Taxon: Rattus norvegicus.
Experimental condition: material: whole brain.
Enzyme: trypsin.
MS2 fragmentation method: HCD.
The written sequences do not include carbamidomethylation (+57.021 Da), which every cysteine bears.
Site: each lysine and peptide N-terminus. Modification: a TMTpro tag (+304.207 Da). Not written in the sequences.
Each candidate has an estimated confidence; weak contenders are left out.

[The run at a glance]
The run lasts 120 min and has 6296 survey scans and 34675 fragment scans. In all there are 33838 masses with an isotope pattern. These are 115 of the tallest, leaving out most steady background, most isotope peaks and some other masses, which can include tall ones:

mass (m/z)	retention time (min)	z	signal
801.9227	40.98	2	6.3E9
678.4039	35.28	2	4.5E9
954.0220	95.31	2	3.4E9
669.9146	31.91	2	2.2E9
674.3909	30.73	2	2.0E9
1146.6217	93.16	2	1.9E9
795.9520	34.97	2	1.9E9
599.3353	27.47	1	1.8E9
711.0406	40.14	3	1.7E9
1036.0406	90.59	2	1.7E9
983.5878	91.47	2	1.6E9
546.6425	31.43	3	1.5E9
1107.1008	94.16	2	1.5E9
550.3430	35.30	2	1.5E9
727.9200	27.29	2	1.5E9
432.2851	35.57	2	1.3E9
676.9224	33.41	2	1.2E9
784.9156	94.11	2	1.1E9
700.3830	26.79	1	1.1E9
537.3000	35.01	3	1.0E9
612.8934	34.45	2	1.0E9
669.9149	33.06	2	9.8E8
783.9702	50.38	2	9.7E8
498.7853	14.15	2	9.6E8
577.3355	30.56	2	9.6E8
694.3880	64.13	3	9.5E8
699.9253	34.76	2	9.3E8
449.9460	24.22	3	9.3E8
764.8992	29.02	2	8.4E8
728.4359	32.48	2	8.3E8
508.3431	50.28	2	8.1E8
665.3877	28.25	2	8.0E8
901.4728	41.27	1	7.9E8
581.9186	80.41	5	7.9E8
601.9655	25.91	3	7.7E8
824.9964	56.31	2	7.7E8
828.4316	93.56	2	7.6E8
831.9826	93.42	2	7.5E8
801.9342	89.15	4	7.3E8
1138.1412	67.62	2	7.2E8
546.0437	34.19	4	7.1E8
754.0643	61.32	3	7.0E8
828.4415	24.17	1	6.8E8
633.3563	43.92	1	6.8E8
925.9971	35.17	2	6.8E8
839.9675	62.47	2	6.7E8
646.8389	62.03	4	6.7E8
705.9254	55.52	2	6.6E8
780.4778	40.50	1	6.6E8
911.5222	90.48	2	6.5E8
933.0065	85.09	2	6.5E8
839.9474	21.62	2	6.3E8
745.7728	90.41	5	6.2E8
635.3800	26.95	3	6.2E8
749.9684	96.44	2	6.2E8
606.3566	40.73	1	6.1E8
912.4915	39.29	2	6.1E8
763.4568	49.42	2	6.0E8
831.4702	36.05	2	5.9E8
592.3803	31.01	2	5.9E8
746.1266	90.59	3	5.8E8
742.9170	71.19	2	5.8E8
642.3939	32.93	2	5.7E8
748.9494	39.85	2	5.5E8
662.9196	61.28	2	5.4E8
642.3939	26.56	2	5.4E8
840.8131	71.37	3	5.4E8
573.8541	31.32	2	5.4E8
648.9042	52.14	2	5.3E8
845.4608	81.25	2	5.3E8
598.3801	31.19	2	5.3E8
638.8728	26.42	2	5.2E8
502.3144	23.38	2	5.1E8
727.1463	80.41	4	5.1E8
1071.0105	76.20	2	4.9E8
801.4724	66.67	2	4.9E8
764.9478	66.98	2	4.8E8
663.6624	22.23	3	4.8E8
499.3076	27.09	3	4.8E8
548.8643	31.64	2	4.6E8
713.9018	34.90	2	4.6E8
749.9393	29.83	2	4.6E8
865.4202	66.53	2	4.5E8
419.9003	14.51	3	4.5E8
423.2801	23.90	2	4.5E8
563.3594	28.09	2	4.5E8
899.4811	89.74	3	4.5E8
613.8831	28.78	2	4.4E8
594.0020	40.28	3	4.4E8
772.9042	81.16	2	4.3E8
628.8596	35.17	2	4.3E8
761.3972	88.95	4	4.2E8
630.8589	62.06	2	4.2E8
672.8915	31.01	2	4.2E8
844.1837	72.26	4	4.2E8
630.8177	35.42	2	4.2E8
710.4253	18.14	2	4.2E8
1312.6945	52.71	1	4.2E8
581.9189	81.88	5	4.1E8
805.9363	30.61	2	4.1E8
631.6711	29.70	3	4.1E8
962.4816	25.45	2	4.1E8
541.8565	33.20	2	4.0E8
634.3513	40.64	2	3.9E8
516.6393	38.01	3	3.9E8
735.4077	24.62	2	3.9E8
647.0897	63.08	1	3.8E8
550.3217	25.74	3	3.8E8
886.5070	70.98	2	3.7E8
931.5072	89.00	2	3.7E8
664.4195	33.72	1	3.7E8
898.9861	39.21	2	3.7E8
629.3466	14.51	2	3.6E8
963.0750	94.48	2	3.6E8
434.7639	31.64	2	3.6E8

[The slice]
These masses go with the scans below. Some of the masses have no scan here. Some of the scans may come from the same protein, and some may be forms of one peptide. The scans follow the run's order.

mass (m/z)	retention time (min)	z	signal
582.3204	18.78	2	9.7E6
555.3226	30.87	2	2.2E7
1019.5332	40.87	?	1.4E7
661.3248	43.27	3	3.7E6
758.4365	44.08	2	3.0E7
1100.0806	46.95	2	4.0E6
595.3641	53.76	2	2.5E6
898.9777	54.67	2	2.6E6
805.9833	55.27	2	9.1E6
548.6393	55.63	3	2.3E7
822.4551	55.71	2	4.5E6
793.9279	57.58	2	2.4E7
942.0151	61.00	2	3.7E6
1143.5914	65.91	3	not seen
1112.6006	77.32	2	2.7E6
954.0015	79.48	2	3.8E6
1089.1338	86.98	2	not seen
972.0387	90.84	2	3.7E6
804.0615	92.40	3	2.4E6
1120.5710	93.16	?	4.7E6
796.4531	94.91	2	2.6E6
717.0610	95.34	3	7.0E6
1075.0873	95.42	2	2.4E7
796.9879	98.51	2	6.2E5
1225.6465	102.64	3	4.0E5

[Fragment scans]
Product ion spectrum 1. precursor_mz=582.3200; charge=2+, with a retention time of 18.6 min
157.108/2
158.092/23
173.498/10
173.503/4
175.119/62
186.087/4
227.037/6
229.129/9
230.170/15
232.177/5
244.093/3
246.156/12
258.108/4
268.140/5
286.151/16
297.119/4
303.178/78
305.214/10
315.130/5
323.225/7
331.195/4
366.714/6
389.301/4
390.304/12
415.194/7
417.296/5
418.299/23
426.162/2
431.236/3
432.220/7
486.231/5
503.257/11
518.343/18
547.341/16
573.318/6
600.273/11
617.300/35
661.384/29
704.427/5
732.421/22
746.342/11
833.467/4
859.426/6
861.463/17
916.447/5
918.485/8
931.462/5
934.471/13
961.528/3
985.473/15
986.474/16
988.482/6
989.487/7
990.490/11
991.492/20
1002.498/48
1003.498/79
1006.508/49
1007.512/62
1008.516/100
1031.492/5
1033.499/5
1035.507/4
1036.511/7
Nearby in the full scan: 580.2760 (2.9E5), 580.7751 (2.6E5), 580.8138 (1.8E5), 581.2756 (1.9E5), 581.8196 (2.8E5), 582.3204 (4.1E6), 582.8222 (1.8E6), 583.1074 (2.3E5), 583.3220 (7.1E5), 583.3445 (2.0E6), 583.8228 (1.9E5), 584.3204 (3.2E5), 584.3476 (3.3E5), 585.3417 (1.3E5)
Peak assignments:
175.119  y1
246.156  y2
303.178  y3
431.236  y4
617.300  y6
746.342  y7
418.299  b1
547.341  b2
861.463  b5
918.485  b6
157.108  y1-H2O
158.092  y1-NH3
229.129  y2-NH3
286.151  y3-NH3
600.273  y6-NH3
390.304  a1
833.467  a5
573.318  prec-H2O++
315.130  internal ADQ
305.214  cleaved tag
Suggested sequence: IEADQGAR (98%)
Source protein: Complement C3 (C3, Q2UVX4, Bos taurus), a common contaminant

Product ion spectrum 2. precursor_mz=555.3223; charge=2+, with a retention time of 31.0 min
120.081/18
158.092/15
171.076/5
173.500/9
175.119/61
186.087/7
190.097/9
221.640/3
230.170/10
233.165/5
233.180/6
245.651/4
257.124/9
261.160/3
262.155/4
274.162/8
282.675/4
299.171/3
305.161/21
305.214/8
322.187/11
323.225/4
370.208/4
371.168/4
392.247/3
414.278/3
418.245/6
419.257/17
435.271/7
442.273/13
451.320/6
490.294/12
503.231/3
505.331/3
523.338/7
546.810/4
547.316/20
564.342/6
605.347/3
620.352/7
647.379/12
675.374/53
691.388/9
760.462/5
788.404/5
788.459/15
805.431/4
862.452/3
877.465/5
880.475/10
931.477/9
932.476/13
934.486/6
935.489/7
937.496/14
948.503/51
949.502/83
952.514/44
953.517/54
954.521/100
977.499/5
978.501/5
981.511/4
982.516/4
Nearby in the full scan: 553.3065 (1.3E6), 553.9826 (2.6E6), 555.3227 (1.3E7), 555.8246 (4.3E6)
Peak assignments:
175.119  y1
322.187  y2
435.271  y3
620.352  y5
691.388  y6
419.257  b1
490.294  b2
547.316  b3
675.374  b4
788.459  b5
158.092  y1-NH3
305.161  y2-NH3
418.245  y3-NH3
647.379  a4
760.462  a5
546.810  prec-NH3++
257.124  internal AGQ
299.171  internal GQI
370.208  internal AGQI
120.081  immonium F
305.214  cleaved tag
Suggested sequence: NAGQIFR (99%)
Source protein: Synaptojanin-1 (Synj1, Q62910)

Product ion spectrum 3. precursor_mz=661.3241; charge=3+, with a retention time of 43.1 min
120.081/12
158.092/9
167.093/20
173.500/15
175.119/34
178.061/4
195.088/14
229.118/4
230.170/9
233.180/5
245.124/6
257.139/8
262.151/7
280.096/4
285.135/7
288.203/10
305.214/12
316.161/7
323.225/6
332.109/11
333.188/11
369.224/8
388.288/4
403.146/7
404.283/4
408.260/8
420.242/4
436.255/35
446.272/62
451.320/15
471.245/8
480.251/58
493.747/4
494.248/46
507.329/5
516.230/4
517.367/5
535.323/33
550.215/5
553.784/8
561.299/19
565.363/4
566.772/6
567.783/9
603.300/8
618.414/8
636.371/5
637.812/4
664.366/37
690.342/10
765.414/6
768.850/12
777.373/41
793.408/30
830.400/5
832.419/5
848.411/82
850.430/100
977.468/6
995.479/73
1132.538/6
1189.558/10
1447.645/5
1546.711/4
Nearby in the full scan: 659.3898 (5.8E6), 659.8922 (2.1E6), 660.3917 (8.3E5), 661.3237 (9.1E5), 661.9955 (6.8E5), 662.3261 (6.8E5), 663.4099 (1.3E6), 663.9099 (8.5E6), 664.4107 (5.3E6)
Peak assignments:
175.119  y1
262.151  y2
333.188  y3
446.272  y4
561.299  y5
690.342  y6
777.373  y7
848.411  y8
995.479  y9
1132.538  y10
566.772  y10++
1189.558  y11
1447.645  y13
1546.711  y14
436.255  b1
535.323  b2
664.366  b3
793.408  b4
850.430  b5
494.248  b6++
567.783  b7++
603.300  b8++
768.850  b11++
158.092  y1-NH3
245.124  y2-NH3
316.161  y3-NH3
830.400  y8-H2O
977.468  y9-H2O
832.419  b5-H2O
637.812  b9-H2O++
408.260  a1
507.329  a2
636.371  a3
765.414  a4
167.093  internal GH-CO
195.088  internal GH
229.118  internal VE
257.139  internal HF-CO
285.135  internal HF
332.109  internal SED
403.146  internal ASED
120.081  immonium F
305.214  cleaved tag
Suggested sequence: MVEEGHFASEDIASR (99%)
Source protein: Spectrin alpha chain, erythrocytic 1 (Spta1, D4A678)

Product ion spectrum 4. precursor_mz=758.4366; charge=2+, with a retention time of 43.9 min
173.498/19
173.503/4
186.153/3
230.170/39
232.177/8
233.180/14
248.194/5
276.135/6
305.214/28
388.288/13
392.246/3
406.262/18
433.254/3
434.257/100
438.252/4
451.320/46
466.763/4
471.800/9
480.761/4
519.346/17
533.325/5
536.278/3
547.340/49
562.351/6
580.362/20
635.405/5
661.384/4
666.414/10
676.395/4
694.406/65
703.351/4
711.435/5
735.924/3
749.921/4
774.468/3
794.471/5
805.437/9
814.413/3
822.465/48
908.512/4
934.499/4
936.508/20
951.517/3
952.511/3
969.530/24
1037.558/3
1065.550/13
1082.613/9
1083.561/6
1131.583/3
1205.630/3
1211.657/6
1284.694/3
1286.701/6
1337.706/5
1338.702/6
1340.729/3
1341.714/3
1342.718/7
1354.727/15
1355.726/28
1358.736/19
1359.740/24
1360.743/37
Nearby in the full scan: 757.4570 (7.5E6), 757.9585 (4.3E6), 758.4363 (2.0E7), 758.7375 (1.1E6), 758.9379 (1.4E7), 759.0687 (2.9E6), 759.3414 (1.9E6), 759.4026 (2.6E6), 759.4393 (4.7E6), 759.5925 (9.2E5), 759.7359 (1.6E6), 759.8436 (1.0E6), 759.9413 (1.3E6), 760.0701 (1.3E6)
Peak assignments:
451.320  y1
580.362  y2
969.530  y5
1082.613  y6
434.257  b1
547.340  b2
694.406  b3
822.465  b4
936.508  b5
1065.550  b6
562.351  y2-H2O
951.517  y5-H2O
952.511  y5-NH3
676.395  b3-H2O
805.437  b4-NH3
406.262  a1
519.346  a2
666.414  a3
794.471  a4
908.512  a5
1037.558  a6
749.921  prec-NH3++
276.135  internal FQ
305.214  cleaved tag
Suggested sequence: EIFQNEK (99%)
Source protein: proton-translocating NAD(P)(+) transhydrogenase (Nnt, A0A8I6A0P0)

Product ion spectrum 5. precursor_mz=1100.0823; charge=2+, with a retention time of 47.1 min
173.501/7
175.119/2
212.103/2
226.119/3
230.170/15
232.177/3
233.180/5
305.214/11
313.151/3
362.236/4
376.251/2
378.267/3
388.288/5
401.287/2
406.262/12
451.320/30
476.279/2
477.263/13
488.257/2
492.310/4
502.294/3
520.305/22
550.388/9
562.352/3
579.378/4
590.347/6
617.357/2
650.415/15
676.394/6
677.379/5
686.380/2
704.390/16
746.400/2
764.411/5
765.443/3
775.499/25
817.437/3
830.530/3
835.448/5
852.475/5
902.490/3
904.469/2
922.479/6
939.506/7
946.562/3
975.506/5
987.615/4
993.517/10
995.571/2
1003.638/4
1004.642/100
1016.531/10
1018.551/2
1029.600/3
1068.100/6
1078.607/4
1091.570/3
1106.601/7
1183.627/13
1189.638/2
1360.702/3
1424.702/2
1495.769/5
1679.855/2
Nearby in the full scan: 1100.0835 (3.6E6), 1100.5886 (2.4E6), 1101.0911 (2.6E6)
Peak assignments:
451.320  y1
579.378  y2
650.415  y3
765.443  y4
852.475  y5
939.506  y6
1183.627  y8
1495.769  y11
1679.855  y13
406.262  b1
520.305  b2
617.357  b3
704.390  b4
902.490  b6
1016.531  b7
562.352  y2-NH3
835.448  y5-NH3
922.479  y6-NH3
502.294  b2-H2O
686.380  b4-H2O
378.267  a1
492.310  a2
676.394  a4
1091.570  prec-NH3++
313.151  internal PTN
305.214  cleaved tag
Suggested sequence: TNPSPTNPFSSDAQK (99%)
Source protein: Protein numb homolog (Numb, Q2LC84)

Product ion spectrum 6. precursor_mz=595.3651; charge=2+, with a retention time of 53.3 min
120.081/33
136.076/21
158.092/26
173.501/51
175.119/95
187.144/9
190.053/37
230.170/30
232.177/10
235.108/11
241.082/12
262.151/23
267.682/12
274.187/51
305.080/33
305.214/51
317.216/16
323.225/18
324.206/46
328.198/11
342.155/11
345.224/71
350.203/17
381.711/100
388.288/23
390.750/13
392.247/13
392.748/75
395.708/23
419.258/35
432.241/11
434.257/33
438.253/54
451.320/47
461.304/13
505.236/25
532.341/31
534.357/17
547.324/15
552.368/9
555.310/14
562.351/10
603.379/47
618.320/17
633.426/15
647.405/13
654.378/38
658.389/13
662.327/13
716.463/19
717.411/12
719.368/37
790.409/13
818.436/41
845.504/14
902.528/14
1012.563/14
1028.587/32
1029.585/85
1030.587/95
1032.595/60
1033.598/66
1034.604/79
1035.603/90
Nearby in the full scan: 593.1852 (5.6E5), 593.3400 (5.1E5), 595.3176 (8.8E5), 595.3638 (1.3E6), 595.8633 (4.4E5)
Peak assignments:
175.119  y1
345.224  y3
658.389  y6
419.258  b1
532.341  b2
603.379  b3
716.463  b4
845.504  b5
902.528  b6
158.092  y1-NH3
328.198  y3-NH3
305.214  cleaved tag
Suggested sequence: NLALEGLR (99%)
Source protein: Coiled-coil domain containing 120 (Ccdc120, A0ABK0L0U5)

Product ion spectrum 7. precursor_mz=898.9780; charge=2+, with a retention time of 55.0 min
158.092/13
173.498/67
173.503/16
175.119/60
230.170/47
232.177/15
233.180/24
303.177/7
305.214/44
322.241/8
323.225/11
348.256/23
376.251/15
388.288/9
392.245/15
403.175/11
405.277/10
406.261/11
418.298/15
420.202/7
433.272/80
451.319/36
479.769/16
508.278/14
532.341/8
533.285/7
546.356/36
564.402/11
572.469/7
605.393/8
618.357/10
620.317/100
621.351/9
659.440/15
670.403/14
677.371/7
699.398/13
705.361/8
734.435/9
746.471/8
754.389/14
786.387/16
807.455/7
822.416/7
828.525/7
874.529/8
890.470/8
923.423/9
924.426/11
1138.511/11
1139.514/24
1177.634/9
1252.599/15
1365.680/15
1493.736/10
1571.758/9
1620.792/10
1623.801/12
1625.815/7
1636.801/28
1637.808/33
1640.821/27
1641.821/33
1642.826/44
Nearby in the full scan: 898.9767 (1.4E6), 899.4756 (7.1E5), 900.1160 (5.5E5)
Peak assignments:
175.119  y1
420.202  y3
533.285  y4
620.317  y5
923.423  y8
1138.511  y10
433.272  b1
546.356  b2
659.440  b3
746.471  b4
874.529  b5
1177.634  b8
158.092  y1-NH3
403.175  y3-NH3
405.277  a1
890.470  prec-NH3++
305.214  cleaved tag
Suggested sequence: QILSQSTDSLNMR (99%)
Source protein: Rho guanine nucleotide exchange factor 2 (Arhgef2, Q5FVC2)

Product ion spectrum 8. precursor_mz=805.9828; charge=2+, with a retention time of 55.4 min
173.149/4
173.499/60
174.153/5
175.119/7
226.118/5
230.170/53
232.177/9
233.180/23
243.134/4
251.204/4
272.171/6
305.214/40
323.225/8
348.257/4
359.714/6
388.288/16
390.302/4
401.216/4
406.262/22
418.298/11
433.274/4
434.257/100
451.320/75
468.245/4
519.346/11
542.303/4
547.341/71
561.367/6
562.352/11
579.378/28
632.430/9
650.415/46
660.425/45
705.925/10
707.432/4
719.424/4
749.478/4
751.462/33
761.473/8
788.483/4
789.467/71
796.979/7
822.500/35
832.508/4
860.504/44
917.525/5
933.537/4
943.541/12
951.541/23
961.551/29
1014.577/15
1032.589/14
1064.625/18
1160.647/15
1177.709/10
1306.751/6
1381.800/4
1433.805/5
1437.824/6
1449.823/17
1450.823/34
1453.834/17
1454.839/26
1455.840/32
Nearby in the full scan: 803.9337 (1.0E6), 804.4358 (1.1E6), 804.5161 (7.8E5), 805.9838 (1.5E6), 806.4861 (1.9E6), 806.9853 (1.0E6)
Peak assignments:
451.320  y1
579.378  y2
650.415  y3
751.462  y4
822.500  y5
951.541  y6
1064.625  y7
1177.709  y8
434.257  b1
547.341  b2
660.425  b3
789.467  b4
860.504  b5
961.551  b6
1032.589  b7
1160.647  b8
561.367  y2-H2O
562.352  y2-NH3
933.537  y6-H2O
943.541  b6-H2O
1014.577  b7-H2O
406.262  a1
519.346  a2
632.430  a3
761.473  a4
832.508  a5
796.979  prec-H2O++
243.134  internal LE
305.214  cleaved tag
Suggested sequence: ELLEATAQK (99%)
Source protein: Spectrin alpha chain, erythrocytic 1 (Spta1, D4A678)

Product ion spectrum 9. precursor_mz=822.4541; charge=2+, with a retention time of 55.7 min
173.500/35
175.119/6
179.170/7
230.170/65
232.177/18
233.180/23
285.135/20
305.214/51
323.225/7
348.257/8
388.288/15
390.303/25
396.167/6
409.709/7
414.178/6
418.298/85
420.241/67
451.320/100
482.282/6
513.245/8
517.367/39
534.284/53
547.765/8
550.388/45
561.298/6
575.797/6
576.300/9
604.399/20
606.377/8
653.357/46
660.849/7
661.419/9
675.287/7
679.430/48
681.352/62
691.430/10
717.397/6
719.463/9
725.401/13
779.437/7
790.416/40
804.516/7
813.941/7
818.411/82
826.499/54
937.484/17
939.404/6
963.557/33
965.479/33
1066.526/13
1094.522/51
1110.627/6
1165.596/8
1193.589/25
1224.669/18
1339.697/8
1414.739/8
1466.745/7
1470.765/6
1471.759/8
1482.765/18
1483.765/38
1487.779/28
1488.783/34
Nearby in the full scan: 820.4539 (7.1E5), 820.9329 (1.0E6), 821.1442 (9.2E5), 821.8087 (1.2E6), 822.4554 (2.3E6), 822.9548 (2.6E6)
Peak assignments:
451.320  y1
550.388  y2
679.430  y3
826.499  y4
963.557  y5
482.282  y5++
1110.627  y6
1224.669  y7
420.241  b1
534.284  b2
681.352  b3
818.411  b4
409.709  b4++
965.479  b5
1094.522  b6
547.765  b6++
1193.589  b7
661.419  y3-H2O
653.357  a3
790.416  a4
937.484  a5
1066.526  a6
1165.596  a7
813.941  prec-NH3++
285.135  internal FH
396.167  internal HFE-H2O
414.178  internal HFE
513.245  internal HFEV
305.214  cleaved tag
Suggested sequence: DNFHFEVK (99%)
Source protein: proton-translocating NAD(P)(+) transhydrogenase (Nnt, A0A8I6A0P0)

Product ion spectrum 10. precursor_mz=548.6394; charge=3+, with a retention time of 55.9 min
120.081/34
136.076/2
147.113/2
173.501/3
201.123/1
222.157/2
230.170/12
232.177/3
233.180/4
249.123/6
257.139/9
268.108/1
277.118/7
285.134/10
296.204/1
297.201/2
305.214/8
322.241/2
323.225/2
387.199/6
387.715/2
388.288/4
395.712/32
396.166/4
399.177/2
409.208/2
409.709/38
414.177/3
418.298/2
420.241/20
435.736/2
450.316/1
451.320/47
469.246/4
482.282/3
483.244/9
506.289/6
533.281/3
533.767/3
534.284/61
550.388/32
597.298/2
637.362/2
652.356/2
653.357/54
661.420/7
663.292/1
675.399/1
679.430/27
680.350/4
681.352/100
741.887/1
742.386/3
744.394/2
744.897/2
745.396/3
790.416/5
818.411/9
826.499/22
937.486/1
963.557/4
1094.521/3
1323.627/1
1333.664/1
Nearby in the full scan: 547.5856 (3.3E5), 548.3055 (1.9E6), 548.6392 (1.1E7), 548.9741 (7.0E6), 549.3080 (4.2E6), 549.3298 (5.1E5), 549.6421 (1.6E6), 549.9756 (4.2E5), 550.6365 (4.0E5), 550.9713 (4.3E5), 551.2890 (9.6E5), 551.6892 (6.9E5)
Same neutral mass as scan 9, at another charge and at about the same time. Recurring here: scan 9's b4++, b6, y1, y2, y3, y4, y5 and y5++.
Peak assignments:
451.320  y1
550.388  y2
679.430  y3
826.499  y4
963.557  y5
482.282  y5++
420.241  b1
534.284  b2
681.352  b3
818.411  b4
409.709  b4++
483.244  b5++
1094.521  b6
597.298  b7++
661.420  y3-H2O
506.289  a2
653.357  a3
790.416  a4
249.123  internal FE-CO
257.139  internal FH-CO
277.118  internal FE
285.134  internal FH
396.166  internal HFE-H2O
399.177  internal NFH
414.177  internal HFE
120.081  immonium F
305.214  cleaved tag
Suggested sequence: DNFHFEVK (99%)
Source protein: proton-translocating NAD(P)(+) transhydrogenase (Nnt, A0A8I6A0P0)

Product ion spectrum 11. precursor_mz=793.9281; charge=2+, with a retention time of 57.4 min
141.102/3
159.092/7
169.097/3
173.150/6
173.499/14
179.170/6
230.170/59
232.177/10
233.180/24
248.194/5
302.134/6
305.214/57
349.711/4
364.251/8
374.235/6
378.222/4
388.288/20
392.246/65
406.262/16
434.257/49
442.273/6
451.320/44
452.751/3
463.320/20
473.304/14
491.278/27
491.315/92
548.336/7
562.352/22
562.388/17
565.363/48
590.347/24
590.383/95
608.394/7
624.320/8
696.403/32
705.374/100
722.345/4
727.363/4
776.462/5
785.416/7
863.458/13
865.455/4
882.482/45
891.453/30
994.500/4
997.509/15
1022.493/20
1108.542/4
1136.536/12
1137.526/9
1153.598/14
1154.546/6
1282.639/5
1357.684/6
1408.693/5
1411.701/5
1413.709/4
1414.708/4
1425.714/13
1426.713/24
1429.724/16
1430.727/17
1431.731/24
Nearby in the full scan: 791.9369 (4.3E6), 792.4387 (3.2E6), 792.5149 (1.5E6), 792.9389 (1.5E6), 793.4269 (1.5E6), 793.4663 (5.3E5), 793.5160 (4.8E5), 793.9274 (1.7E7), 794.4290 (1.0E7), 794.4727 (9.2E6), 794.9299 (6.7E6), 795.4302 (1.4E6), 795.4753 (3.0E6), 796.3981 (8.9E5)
Peak assignments:
451.320  y1
565.363  y2
696.403  y3
882.482  y4
997.509  y5
1153.598  y7
434.257  b1
491.278  b2
590.347  b3
705.374  b4
891.453  b5
1022.493  b6
1136.536  b7
548.336  y2-NH3
865.455  y4-NH3
406.262  a1
562.352  a3
863.458  a5
994.500  a6
1108.542  a7
785.416  prec-NH3++
159.092  immonium W
305.214  cleaved tag
Suggested sequence: EGVDWMNK (99%)
Source protein: NADH dehydrogenase [ubiquinone] flavoprotein 1, mitochondrial (Ndufv1, A0A8I6ALF5)

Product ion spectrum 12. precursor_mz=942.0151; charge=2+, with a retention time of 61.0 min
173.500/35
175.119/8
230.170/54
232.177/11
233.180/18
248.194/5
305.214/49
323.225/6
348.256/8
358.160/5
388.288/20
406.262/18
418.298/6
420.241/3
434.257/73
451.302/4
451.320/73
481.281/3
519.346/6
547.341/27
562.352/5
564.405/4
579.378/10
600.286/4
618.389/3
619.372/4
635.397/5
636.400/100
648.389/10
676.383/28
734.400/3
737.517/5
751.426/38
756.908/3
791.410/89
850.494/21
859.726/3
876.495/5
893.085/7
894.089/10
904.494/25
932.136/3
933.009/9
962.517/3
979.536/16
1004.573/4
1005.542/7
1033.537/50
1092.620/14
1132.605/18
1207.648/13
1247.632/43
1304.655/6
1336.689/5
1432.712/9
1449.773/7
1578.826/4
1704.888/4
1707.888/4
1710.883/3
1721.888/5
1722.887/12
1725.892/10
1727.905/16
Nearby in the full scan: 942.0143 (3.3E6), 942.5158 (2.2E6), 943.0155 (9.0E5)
Peak assignments:
451.320  y1
579.378  y2
636.400  y3
751.426  y4
850.494  y5
979.536  y6
1092.620  y7
1207.648  y8
1336.689  y9
1449.773  y10
434.257  b1
547.341  b2
676.383  b3
791.410  b4
904.494  b5
1033.537  b6
1132.605  b7
1247.632  b8
1304.655  b9
1432.712  b10
562.352  y2-NH3
618.389  y3-H2O
619.372  y3-NH3
734.400  y4-NH3
962.517  y6-NH3
406.262  a1
519.346  a2
648.389  a3
876.495  a5
1005.542  a6
933.009  prec-H2O++
358.160  internal LED
305.214  cleaved tag
Suggested sequence: ELEDLEVDGQK (99%)
Source protein: tRNA (cytosine(34)-C(5))-methyltransferase (Nsun2, D4A3S8)

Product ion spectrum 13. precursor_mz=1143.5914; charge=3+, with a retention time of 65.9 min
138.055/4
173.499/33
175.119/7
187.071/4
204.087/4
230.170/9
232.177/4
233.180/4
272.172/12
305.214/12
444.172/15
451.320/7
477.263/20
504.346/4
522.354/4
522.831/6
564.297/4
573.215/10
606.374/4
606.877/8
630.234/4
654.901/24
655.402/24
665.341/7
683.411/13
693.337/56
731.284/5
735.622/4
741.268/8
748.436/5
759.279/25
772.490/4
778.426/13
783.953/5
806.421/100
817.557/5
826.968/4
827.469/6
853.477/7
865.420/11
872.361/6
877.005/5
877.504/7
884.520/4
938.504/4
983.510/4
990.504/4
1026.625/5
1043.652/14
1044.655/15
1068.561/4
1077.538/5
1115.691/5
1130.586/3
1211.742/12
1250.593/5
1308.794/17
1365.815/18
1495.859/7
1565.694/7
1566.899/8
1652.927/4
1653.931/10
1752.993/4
Peak assignments:
175.119  y1
272.172  y2
817.557  y4
1043.652  y6
1211.742  y8
606.374  y8++
1308.794  y9
654.901  y9++
1365.815  y10
683.411  y10++
1652.927  y13
826.968  y13++
477.263  b2
564.297  b3
693.337  b4
806.421  b5
990.504  b7
1077.538  b8
1026.625  y6-NH3
665.341  a4
778.426  a5
187.071  internal EG
444.172  internal PSSGD
573.215  internal PSSGDE
772.490  internal PELK
305.214  cleaved tag
655.402  y9++ isotope
827.469  y13++ isotope
1044.655  y6 isotope
Suggested sequence: GDSEIPSSGDEGEIVSAEGPPAPELKPR (99%)
Source protein: Neurocan core protein (Ncan, P55067)

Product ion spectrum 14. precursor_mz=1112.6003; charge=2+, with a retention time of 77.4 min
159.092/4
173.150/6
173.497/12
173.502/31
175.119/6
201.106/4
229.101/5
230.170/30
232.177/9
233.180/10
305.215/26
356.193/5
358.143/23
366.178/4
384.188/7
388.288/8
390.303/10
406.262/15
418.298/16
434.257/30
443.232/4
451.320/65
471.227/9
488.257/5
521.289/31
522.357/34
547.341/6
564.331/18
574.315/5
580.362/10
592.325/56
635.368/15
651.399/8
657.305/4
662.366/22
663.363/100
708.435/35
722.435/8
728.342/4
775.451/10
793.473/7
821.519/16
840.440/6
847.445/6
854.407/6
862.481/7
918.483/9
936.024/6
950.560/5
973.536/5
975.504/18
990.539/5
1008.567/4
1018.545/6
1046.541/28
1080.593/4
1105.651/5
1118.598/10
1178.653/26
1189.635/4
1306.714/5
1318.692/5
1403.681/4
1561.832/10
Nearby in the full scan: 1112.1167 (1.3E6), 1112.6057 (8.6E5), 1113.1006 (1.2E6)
Peak assignments:
451.320  y1
522.357  y2
708.435  y3
821.519  y4
950.560  y5
1178.653  y7
1306.714  y9
1561.832  y12
434.257  b1
521.289  b2
592.325  b3
663.363  b4
847.445  b6
918.483  b7
975.504  b8
1046.541  b9
1403.681  b12
574.315  b3-H2O
406.262  a1
564.331  a3
635.368  a4
1018.545  a9
201.106  internal PM-CO
229.101  internal PM
358.143  internal PME
384.188  internal PSAGA
471.227  internal PMEI
657.305  internal PMEIW
728.342  internal PMEIWA
159.092  immonium W
305.215  cleaved tag
Suggested sequence: ESAAPSAGAPMEIWAK (99%)
Source protein: Myosin phosphatase Rho interacting protein (Mprip, A0A0G2JUR5)

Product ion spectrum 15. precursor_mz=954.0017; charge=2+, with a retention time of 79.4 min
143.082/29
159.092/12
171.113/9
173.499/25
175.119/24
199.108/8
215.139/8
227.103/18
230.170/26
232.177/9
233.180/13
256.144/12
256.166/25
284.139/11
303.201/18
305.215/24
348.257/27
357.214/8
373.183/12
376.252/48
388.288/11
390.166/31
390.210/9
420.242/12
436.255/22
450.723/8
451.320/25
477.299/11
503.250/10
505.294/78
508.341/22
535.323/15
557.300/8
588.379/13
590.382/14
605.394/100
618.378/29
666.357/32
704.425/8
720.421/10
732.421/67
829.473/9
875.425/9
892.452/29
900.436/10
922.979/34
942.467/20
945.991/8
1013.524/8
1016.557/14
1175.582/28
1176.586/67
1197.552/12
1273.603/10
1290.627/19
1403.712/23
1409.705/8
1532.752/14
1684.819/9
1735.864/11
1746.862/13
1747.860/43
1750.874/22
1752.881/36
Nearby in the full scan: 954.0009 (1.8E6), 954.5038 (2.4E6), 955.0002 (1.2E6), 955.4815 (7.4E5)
Peak assignments:
175.119  y1
390.210  y3
666.357  y5
892.452  y7
1175.582  y9
376.252  b1
505.294  b2
618.378  b3
732.421  b4
829.473  b5
373.183  y3-NH3
875.425  y7-NH3
348.257  a1
477.299  a2
590.382  a3
704.425  a4
390.166  internal PEY
503.250  internal PEYI
159.092  immonium W
305.215  cleaved tag
Suggested sequence: AELNPWPEYINTR (99%)
Source protein: threonine--tRNA ligase (Tars1, A0A0G2K9V6)

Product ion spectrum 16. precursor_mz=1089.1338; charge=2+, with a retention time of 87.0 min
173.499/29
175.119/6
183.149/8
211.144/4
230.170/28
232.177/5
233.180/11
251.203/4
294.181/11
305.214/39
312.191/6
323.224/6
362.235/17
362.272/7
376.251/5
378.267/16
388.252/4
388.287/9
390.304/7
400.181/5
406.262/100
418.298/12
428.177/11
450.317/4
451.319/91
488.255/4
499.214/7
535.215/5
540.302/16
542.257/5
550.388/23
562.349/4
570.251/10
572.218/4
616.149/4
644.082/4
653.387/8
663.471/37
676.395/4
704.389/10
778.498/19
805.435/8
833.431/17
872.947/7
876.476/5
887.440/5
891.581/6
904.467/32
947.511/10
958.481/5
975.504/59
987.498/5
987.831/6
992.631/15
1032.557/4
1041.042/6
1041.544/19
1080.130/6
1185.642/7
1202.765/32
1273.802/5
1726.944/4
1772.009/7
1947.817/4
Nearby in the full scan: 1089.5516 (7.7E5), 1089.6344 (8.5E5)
Peak assignments:
451.319  y1
550.388  y2
663.471  y3
778.498  y4
891.581  y5
992.631  y6
1202.765  y8
1273.802  y9
1772.009  y14
406.262  b1
704.389  b4
833.431  b5
904.467  b6
975.504  b7
1185.642  b9
1726.944  b14
887.440  b6-NH3
958.481  b7-NH3
378.267  a1
562.349  a3
676.395  a4
805.435  a5
876.476  a6
947.511  a7
1080.130  prec-H2O++
183.149  internal PI-CO
211.144  internal PI
294.181  internal PIT-H2O
312.191  internal PIT
428.177  internal PSNE
499.214  internal PSNEA
540.302  internal PITID
570.251  internal PSNEAA
653.387  internal PITIDL
305.214  cleaved tag
Suggested sequence: TPSNEAAPITIDLVK (99%)
Source protein: PAX3 and PAX7 binding protein 1 (Paxbp1, D4A8C8)

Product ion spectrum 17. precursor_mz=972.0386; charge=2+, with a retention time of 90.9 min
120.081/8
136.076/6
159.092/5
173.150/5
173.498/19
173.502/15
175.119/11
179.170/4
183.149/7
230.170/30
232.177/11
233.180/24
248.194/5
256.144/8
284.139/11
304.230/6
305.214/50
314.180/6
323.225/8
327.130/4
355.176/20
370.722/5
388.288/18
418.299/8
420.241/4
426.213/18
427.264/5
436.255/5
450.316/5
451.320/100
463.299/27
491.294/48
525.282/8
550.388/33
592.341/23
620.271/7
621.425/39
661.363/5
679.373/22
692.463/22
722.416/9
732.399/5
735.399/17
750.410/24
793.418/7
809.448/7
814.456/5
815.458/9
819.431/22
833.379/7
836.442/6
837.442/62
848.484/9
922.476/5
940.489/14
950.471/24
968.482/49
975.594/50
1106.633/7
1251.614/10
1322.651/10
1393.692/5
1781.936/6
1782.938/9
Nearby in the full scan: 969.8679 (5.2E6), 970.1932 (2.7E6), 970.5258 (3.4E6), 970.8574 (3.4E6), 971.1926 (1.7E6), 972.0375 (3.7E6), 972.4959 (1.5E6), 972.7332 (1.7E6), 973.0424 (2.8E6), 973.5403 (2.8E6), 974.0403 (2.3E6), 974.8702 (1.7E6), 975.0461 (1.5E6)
Peak assignments:
451.320  y1
550.388  y2
621.425  y3
692.463  y4
975.594  y6
1106.633  y7
491.294  b1
592.341  b2
679.373  b3
750.410  b4
837.442  b5
968.482  b6
1251.614  b8
1322.651  b9
1393.692  b10
661.363  b3-H2O
732.399  b4-H2O
819.431  b5-H2O
950.471  b6-H2O
463.299  a1
722.416  a4
809.448  a5
940.489  a6
256.144  internal PW-CO
284.139  internal PW
355.176  internal PWA
426.213  internal PWAA
525.282  internal PWAAV
159.092  immonium W
305.214  cleaved tag
Suggested sequence: WTSASMPWAAVK (99%)
Source protein: Isoaspartyl peptidase/L-asparaginase (Asrgl1, Q8VI04)

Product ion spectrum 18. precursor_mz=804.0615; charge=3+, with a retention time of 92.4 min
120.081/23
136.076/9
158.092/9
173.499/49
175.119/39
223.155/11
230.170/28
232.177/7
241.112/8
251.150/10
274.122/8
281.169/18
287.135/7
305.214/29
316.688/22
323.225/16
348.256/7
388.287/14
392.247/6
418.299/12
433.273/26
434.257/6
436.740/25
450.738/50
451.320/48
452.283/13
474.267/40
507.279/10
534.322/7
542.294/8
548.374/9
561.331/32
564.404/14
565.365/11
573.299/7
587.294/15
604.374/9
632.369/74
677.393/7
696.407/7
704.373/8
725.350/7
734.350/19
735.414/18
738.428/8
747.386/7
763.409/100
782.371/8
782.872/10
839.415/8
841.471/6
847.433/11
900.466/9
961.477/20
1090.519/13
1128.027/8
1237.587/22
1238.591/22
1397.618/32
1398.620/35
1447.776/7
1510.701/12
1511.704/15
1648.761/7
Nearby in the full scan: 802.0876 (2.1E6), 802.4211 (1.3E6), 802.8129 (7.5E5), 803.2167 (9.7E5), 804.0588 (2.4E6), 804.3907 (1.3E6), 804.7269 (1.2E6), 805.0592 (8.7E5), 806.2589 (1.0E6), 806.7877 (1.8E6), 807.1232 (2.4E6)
Peak assignments:
175.119  y1
474.267  y4
734.350  y6
847.433  y7
961.477  y8
1090.519  y9
1237.587  y10
1397.618  y11
1510.701  y12
433.273  b1
561.331  b2
632.369  b3
763.409  b4
900.466  b5
450.738  b5++
507.279  b6++
587.294  b7++
725.350  b9++
782.371  b10++
158.092  y1-NH3
287.135  y2-NH3
604.374  a3
735.414  a4
223.155  internal HL-CO
251.150  internal HL
274.122  internal LC
120.081  immonium F
305.214  cleaved tag
782.872  b10++ isotope
1238.591  y10 isotope
1398.620  y11 isotope
1511.704  y12 isotope
Suggested sequence: QQAMHLCFENLMEGIER (99%)
Source protein: Exportin 7 (Xpo7, F1LQM9)

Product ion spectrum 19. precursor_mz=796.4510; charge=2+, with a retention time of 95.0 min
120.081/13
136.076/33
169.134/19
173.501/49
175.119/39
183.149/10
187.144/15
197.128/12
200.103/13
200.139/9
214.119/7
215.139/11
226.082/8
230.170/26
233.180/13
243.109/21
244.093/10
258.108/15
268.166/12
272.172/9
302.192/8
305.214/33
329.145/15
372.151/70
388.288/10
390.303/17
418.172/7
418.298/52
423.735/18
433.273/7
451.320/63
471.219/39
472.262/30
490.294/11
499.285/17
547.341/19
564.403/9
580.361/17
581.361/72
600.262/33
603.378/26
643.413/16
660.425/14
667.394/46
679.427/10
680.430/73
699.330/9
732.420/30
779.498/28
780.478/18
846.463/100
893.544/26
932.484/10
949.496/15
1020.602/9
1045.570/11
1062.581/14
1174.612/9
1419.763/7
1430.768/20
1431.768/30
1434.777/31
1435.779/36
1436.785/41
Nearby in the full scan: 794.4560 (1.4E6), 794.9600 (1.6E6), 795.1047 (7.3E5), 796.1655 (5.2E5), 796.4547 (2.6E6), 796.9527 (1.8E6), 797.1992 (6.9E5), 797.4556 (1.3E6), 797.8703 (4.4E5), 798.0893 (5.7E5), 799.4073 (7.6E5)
Peak assignments:
175.119  y1
643.413  y5
932.484  y7
1045.570  y8
1174.612  y9
418.298  b1
547.341  b2
660.425  b3
949.496  b5
1062.581  b6
390.303  a1
305.214  cleaved tag
Suggested sequence: LEICELLLER (90%)
Source protein: Protein TANC1 (Tanc1, Q6F6B3)

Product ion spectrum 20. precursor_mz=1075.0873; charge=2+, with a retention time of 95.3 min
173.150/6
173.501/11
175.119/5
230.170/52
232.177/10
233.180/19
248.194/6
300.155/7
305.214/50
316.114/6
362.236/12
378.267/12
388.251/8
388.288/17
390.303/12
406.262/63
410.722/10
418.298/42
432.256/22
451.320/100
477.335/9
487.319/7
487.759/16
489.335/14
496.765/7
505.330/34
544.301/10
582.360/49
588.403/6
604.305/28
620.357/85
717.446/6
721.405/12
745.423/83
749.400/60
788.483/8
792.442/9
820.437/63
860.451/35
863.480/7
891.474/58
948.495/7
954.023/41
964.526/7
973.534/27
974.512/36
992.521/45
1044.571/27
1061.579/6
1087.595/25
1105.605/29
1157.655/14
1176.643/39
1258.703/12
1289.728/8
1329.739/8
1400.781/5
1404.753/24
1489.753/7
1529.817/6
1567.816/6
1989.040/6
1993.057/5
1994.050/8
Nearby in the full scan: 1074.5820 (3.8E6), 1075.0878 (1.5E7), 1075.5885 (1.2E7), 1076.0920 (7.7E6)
Peak assignments:
451.320  y1
582.360  y2
745.423  y3
860.451  y4
973.534  y5
1044.571  y6
1157.655  y7
1258.703  y8
1329.739  y9
1400.781  y10
1529.817  y11
406.262  b1
505.330  b2
620.357  b3
749.400  b4
820.437  b5
891.474  b6
992.521  b7
1105.605  b8
1176.643  b9
1289.728  b10
1404.753  b11
1567.816  b12
487.319  b2-H2O
974.512  b7-H2O
1087.595  b8-H2O
378.267  a1
477.335  a2
721.405  a4
792.442  a5
863.480  a6
964.526  a7
300.155  internal ALD
316.114  internal DEA
305.214  cleaved tag
Suggested sequence: TVDEAATLALDYMK (99%)
Source protein: Isoaspartyl peptidase/L-asparaginase (Asrgl1, Q8VI04)

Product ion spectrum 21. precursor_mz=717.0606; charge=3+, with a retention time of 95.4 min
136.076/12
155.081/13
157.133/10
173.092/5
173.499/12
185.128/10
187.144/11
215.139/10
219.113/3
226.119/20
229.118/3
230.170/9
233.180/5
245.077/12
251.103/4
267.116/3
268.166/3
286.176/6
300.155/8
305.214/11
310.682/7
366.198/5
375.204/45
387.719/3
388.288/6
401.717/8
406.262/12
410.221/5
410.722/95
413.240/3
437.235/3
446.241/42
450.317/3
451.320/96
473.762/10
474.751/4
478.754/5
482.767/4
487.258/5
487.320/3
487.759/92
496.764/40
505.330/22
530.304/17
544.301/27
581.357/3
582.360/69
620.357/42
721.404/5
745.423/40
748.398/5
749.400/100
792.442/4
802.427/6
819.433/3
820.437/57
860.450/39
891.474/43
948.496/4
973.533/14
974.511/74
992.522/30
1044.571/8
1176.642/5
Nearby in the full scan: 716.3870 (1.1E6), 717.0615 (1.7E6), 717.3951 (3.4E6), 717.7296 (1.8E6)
The same neutral mass as scan 20, in a different charge state and at about the same time. Recurring here: scan 20's b7, b9, y1, y2, y3, y4, y5 and y6.
Peak assignments:
451.320  y1
582.360  y2
745.423  y3
860.450  y4
973.533  y5
1044.571  y6
406.262  b1
505.330  b2
620.357  b3
749.400  b4
820.437  b5
891.474  b6
992.522  b7
1176.642  b9
478.754  y5-NH3++
487.320  b2-H2O
802.427  b5-H2O
974.511  b7-H2O
721.404  a4
792.442  a5
155.081  internal AT-H2O
157.133  internal LA-CO
173.092  internal AT
185.128  internal LA
187.144  internal TL-CO
215.139  internal TL
229.118  internal LD
245.077  internal DE
268.166  internal ATL-H2O
286.176  internal ATL
300.155  internal ALD
413.240  internal LALD
136.076  immonium Y
305.214  cleaved tag
Suggested sequence: TVDEAATLALDYMK (99%)
Source protein: Isoaspartyl peptidase/L-asparaginase (Asrgl1, Q8VI04)

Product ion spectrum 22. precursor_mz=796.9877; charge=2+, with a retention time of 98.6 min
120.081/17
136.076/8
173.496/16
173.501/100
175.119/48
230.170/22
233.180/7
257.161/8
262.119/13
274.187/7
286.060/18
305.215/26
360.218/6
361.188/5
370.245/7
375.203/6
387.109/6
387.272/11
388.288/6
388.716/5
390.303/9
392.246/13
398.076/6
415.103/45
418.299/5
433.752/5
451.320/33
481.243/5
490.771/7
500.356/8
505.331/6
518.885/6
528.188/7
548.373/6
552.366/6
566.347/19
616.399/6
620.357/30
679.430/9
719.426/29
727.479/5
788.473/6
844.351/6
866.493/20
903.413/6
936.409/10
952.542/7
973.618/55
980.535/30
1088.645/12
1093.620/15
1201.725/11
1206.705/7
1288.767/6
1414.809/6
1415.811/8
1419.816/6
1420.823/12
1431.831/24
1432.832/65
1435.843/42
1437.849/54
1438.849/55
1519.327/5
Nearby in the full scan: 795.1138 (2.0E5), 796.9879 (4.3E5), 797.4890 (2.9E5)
Peak assignments:
175.119  y1
274.187  y2
387.272  y3
500.356  y4
727.479  y6
973.618  y8
1088.645  y9
1201.725  y10
392.246  b1
505.331  b2
620.357  b3
719.426  b4
866.493  b5
980.535  b6
1093.620  b7
1206.705  b8
257.161  y2-NH3
370.245  y3-NH3
952.542  a6
788.473  prec-NH3++
361.188  internal VFN
375.203  internal FNI
120.081  immonium F
305.215  cleaved tag
Suggested sequence: SLDVFNIILVR (99%)
Source protein: Vacuolar protein sorting 13 homolog C (Vps13c, A0A8I5ZMR7)

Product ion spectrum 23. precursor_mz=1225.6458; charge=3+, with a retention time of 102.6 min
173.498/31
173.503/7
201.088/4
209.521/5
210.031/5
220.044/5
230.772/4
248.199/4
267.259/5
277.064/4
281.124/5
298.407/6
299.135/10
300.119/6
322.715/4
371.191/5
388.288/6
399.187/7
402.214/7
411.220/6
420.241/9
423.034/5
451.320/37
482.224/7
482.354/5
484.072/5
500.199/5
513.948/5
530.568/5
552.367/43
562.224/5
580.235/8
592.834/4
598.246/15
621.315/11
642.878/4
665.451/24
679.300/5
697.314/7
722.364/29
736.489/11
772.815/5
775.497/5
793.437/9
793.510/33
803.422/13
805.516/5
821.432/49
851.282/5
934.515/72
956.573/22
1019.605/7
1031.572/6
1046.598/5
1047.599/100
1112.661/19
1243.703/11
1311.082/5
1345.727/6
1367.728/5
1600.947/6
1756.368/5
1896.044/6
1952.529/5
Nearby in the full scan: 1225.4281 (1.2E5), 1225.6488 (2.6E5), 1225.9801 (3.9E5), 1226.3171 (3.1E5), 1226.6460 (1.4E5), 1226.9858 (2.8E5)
Peak assignments:
451.320  y1
552.367  y2
665.451  y3
736.489  y4
793.510  y5
956.573  y6
1112.661  y8
1243.703  y9
420.241  b1
621.315  b3
722.364  b4
821.432  b5
934.515  b6
1047.599  b7
1345.727  b10
775.497  y5-H2O
803.422  b5-H2O
793.437  a5
1019.605  a7
281.124  internal PSN-H2O
299.135  internal PSN
300.119  internal PSD
399.187  internal PSDV
598.246  internal PSNPSD
Suggested sequence: DSNTVLLPSNPSDVTSMVAQAMGVYGALTK (99%)
Source protein: Stomatin-like protein 2, mitochondrial (Stoml2, Q4FZT0)

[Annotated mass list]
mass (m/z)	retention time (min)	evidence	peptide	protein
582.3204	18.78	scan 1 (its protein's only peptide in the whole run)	IEADQGAR	C3 of Bos taurus, a contaminant (rests on one peptide)
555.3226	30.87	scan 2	NAGQIFR	Synj1
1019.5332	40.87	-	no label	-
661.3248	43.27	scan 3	MVEEGHFASEDIASR	Spta1
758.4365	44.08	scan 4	EIFQNEK	Nnt
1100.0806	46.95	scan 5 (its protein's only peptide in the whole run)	TNPSPTNPFSSDAQK	Numb (rests on one peptide)
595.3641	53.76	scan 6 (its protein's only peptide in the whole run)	NLALEGLR	Ccdc120 (rests on one peptide)
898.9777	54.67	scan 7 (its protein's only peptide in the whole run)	QILSQSTDSLNMR	Arhgef2 (rests on one peptide)
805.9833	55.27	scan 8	ELLEATAQK	Spta1
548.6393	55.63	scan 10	DNFHFEVK	Nnt
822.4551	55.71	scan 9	DNFHFEVK	Nnt
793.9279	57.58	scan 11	EGVDWMNK	Ndufv1
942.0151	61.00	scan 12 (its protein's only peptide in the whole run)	ELEDLEVDGQK	Nsun2 (rests on one peptide)
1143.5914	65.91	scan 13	GDSEIPSSGDEGEIVSAEGPPAPELKPR	Ncan
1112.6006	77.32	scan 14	ESAAPSAGAPMEIWAK	Mprip
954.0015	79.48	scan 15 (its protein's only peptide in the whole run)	AELNPWPEYINTR	Tars1 (rests on one peptide)
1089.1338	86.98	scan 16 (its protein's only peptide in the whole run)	TPSNEAAPITIDLVK	Paxbp1 (rests on one peptide)
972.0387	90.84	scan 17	WTSASMPWAAVK	Asrgl1
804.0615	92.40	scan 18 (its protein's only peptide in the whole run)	QQAMHLCFENLMEGIER	Xpo7 (rests on one peptide)
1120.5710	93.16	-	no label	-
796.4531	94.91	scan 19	LEICELLLER	Tanc1
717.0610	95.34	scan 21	TVDEAATLALDYMK	Asrgl1
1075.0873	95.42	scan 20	TVDEAATLALDYMK	Asrgl1
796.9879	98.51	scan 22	SLDVFNIILVR	Vps13c
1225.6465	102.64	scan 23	DSNTVLLPSNPSDVTSMVAQAMGVYGALTK	Stoml2

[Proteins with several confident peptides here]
- Scans 3 and 8: 2 peptides of Spectrin alpha chain, erythrocytic 1 (Spta1, D4A678). These scans cover residues 669-677 and 857-871 of its 2415 residues.
- Scans 4, 9 and 10: 2 peptides of proton-translocating NAD(P)(+) transhydrogenase (Nnt, A0A8I6A0P0). These scans cover residues 119-125 and 459-466 of its 1141 residues.
- Scans 17, 20 and 21: 2 peptides of Isoaspartyl peptidase/L-asparaginase (Asrgl1, Q8VI04). These scans cover residues 266-279 and 301-312 of its 333 residues.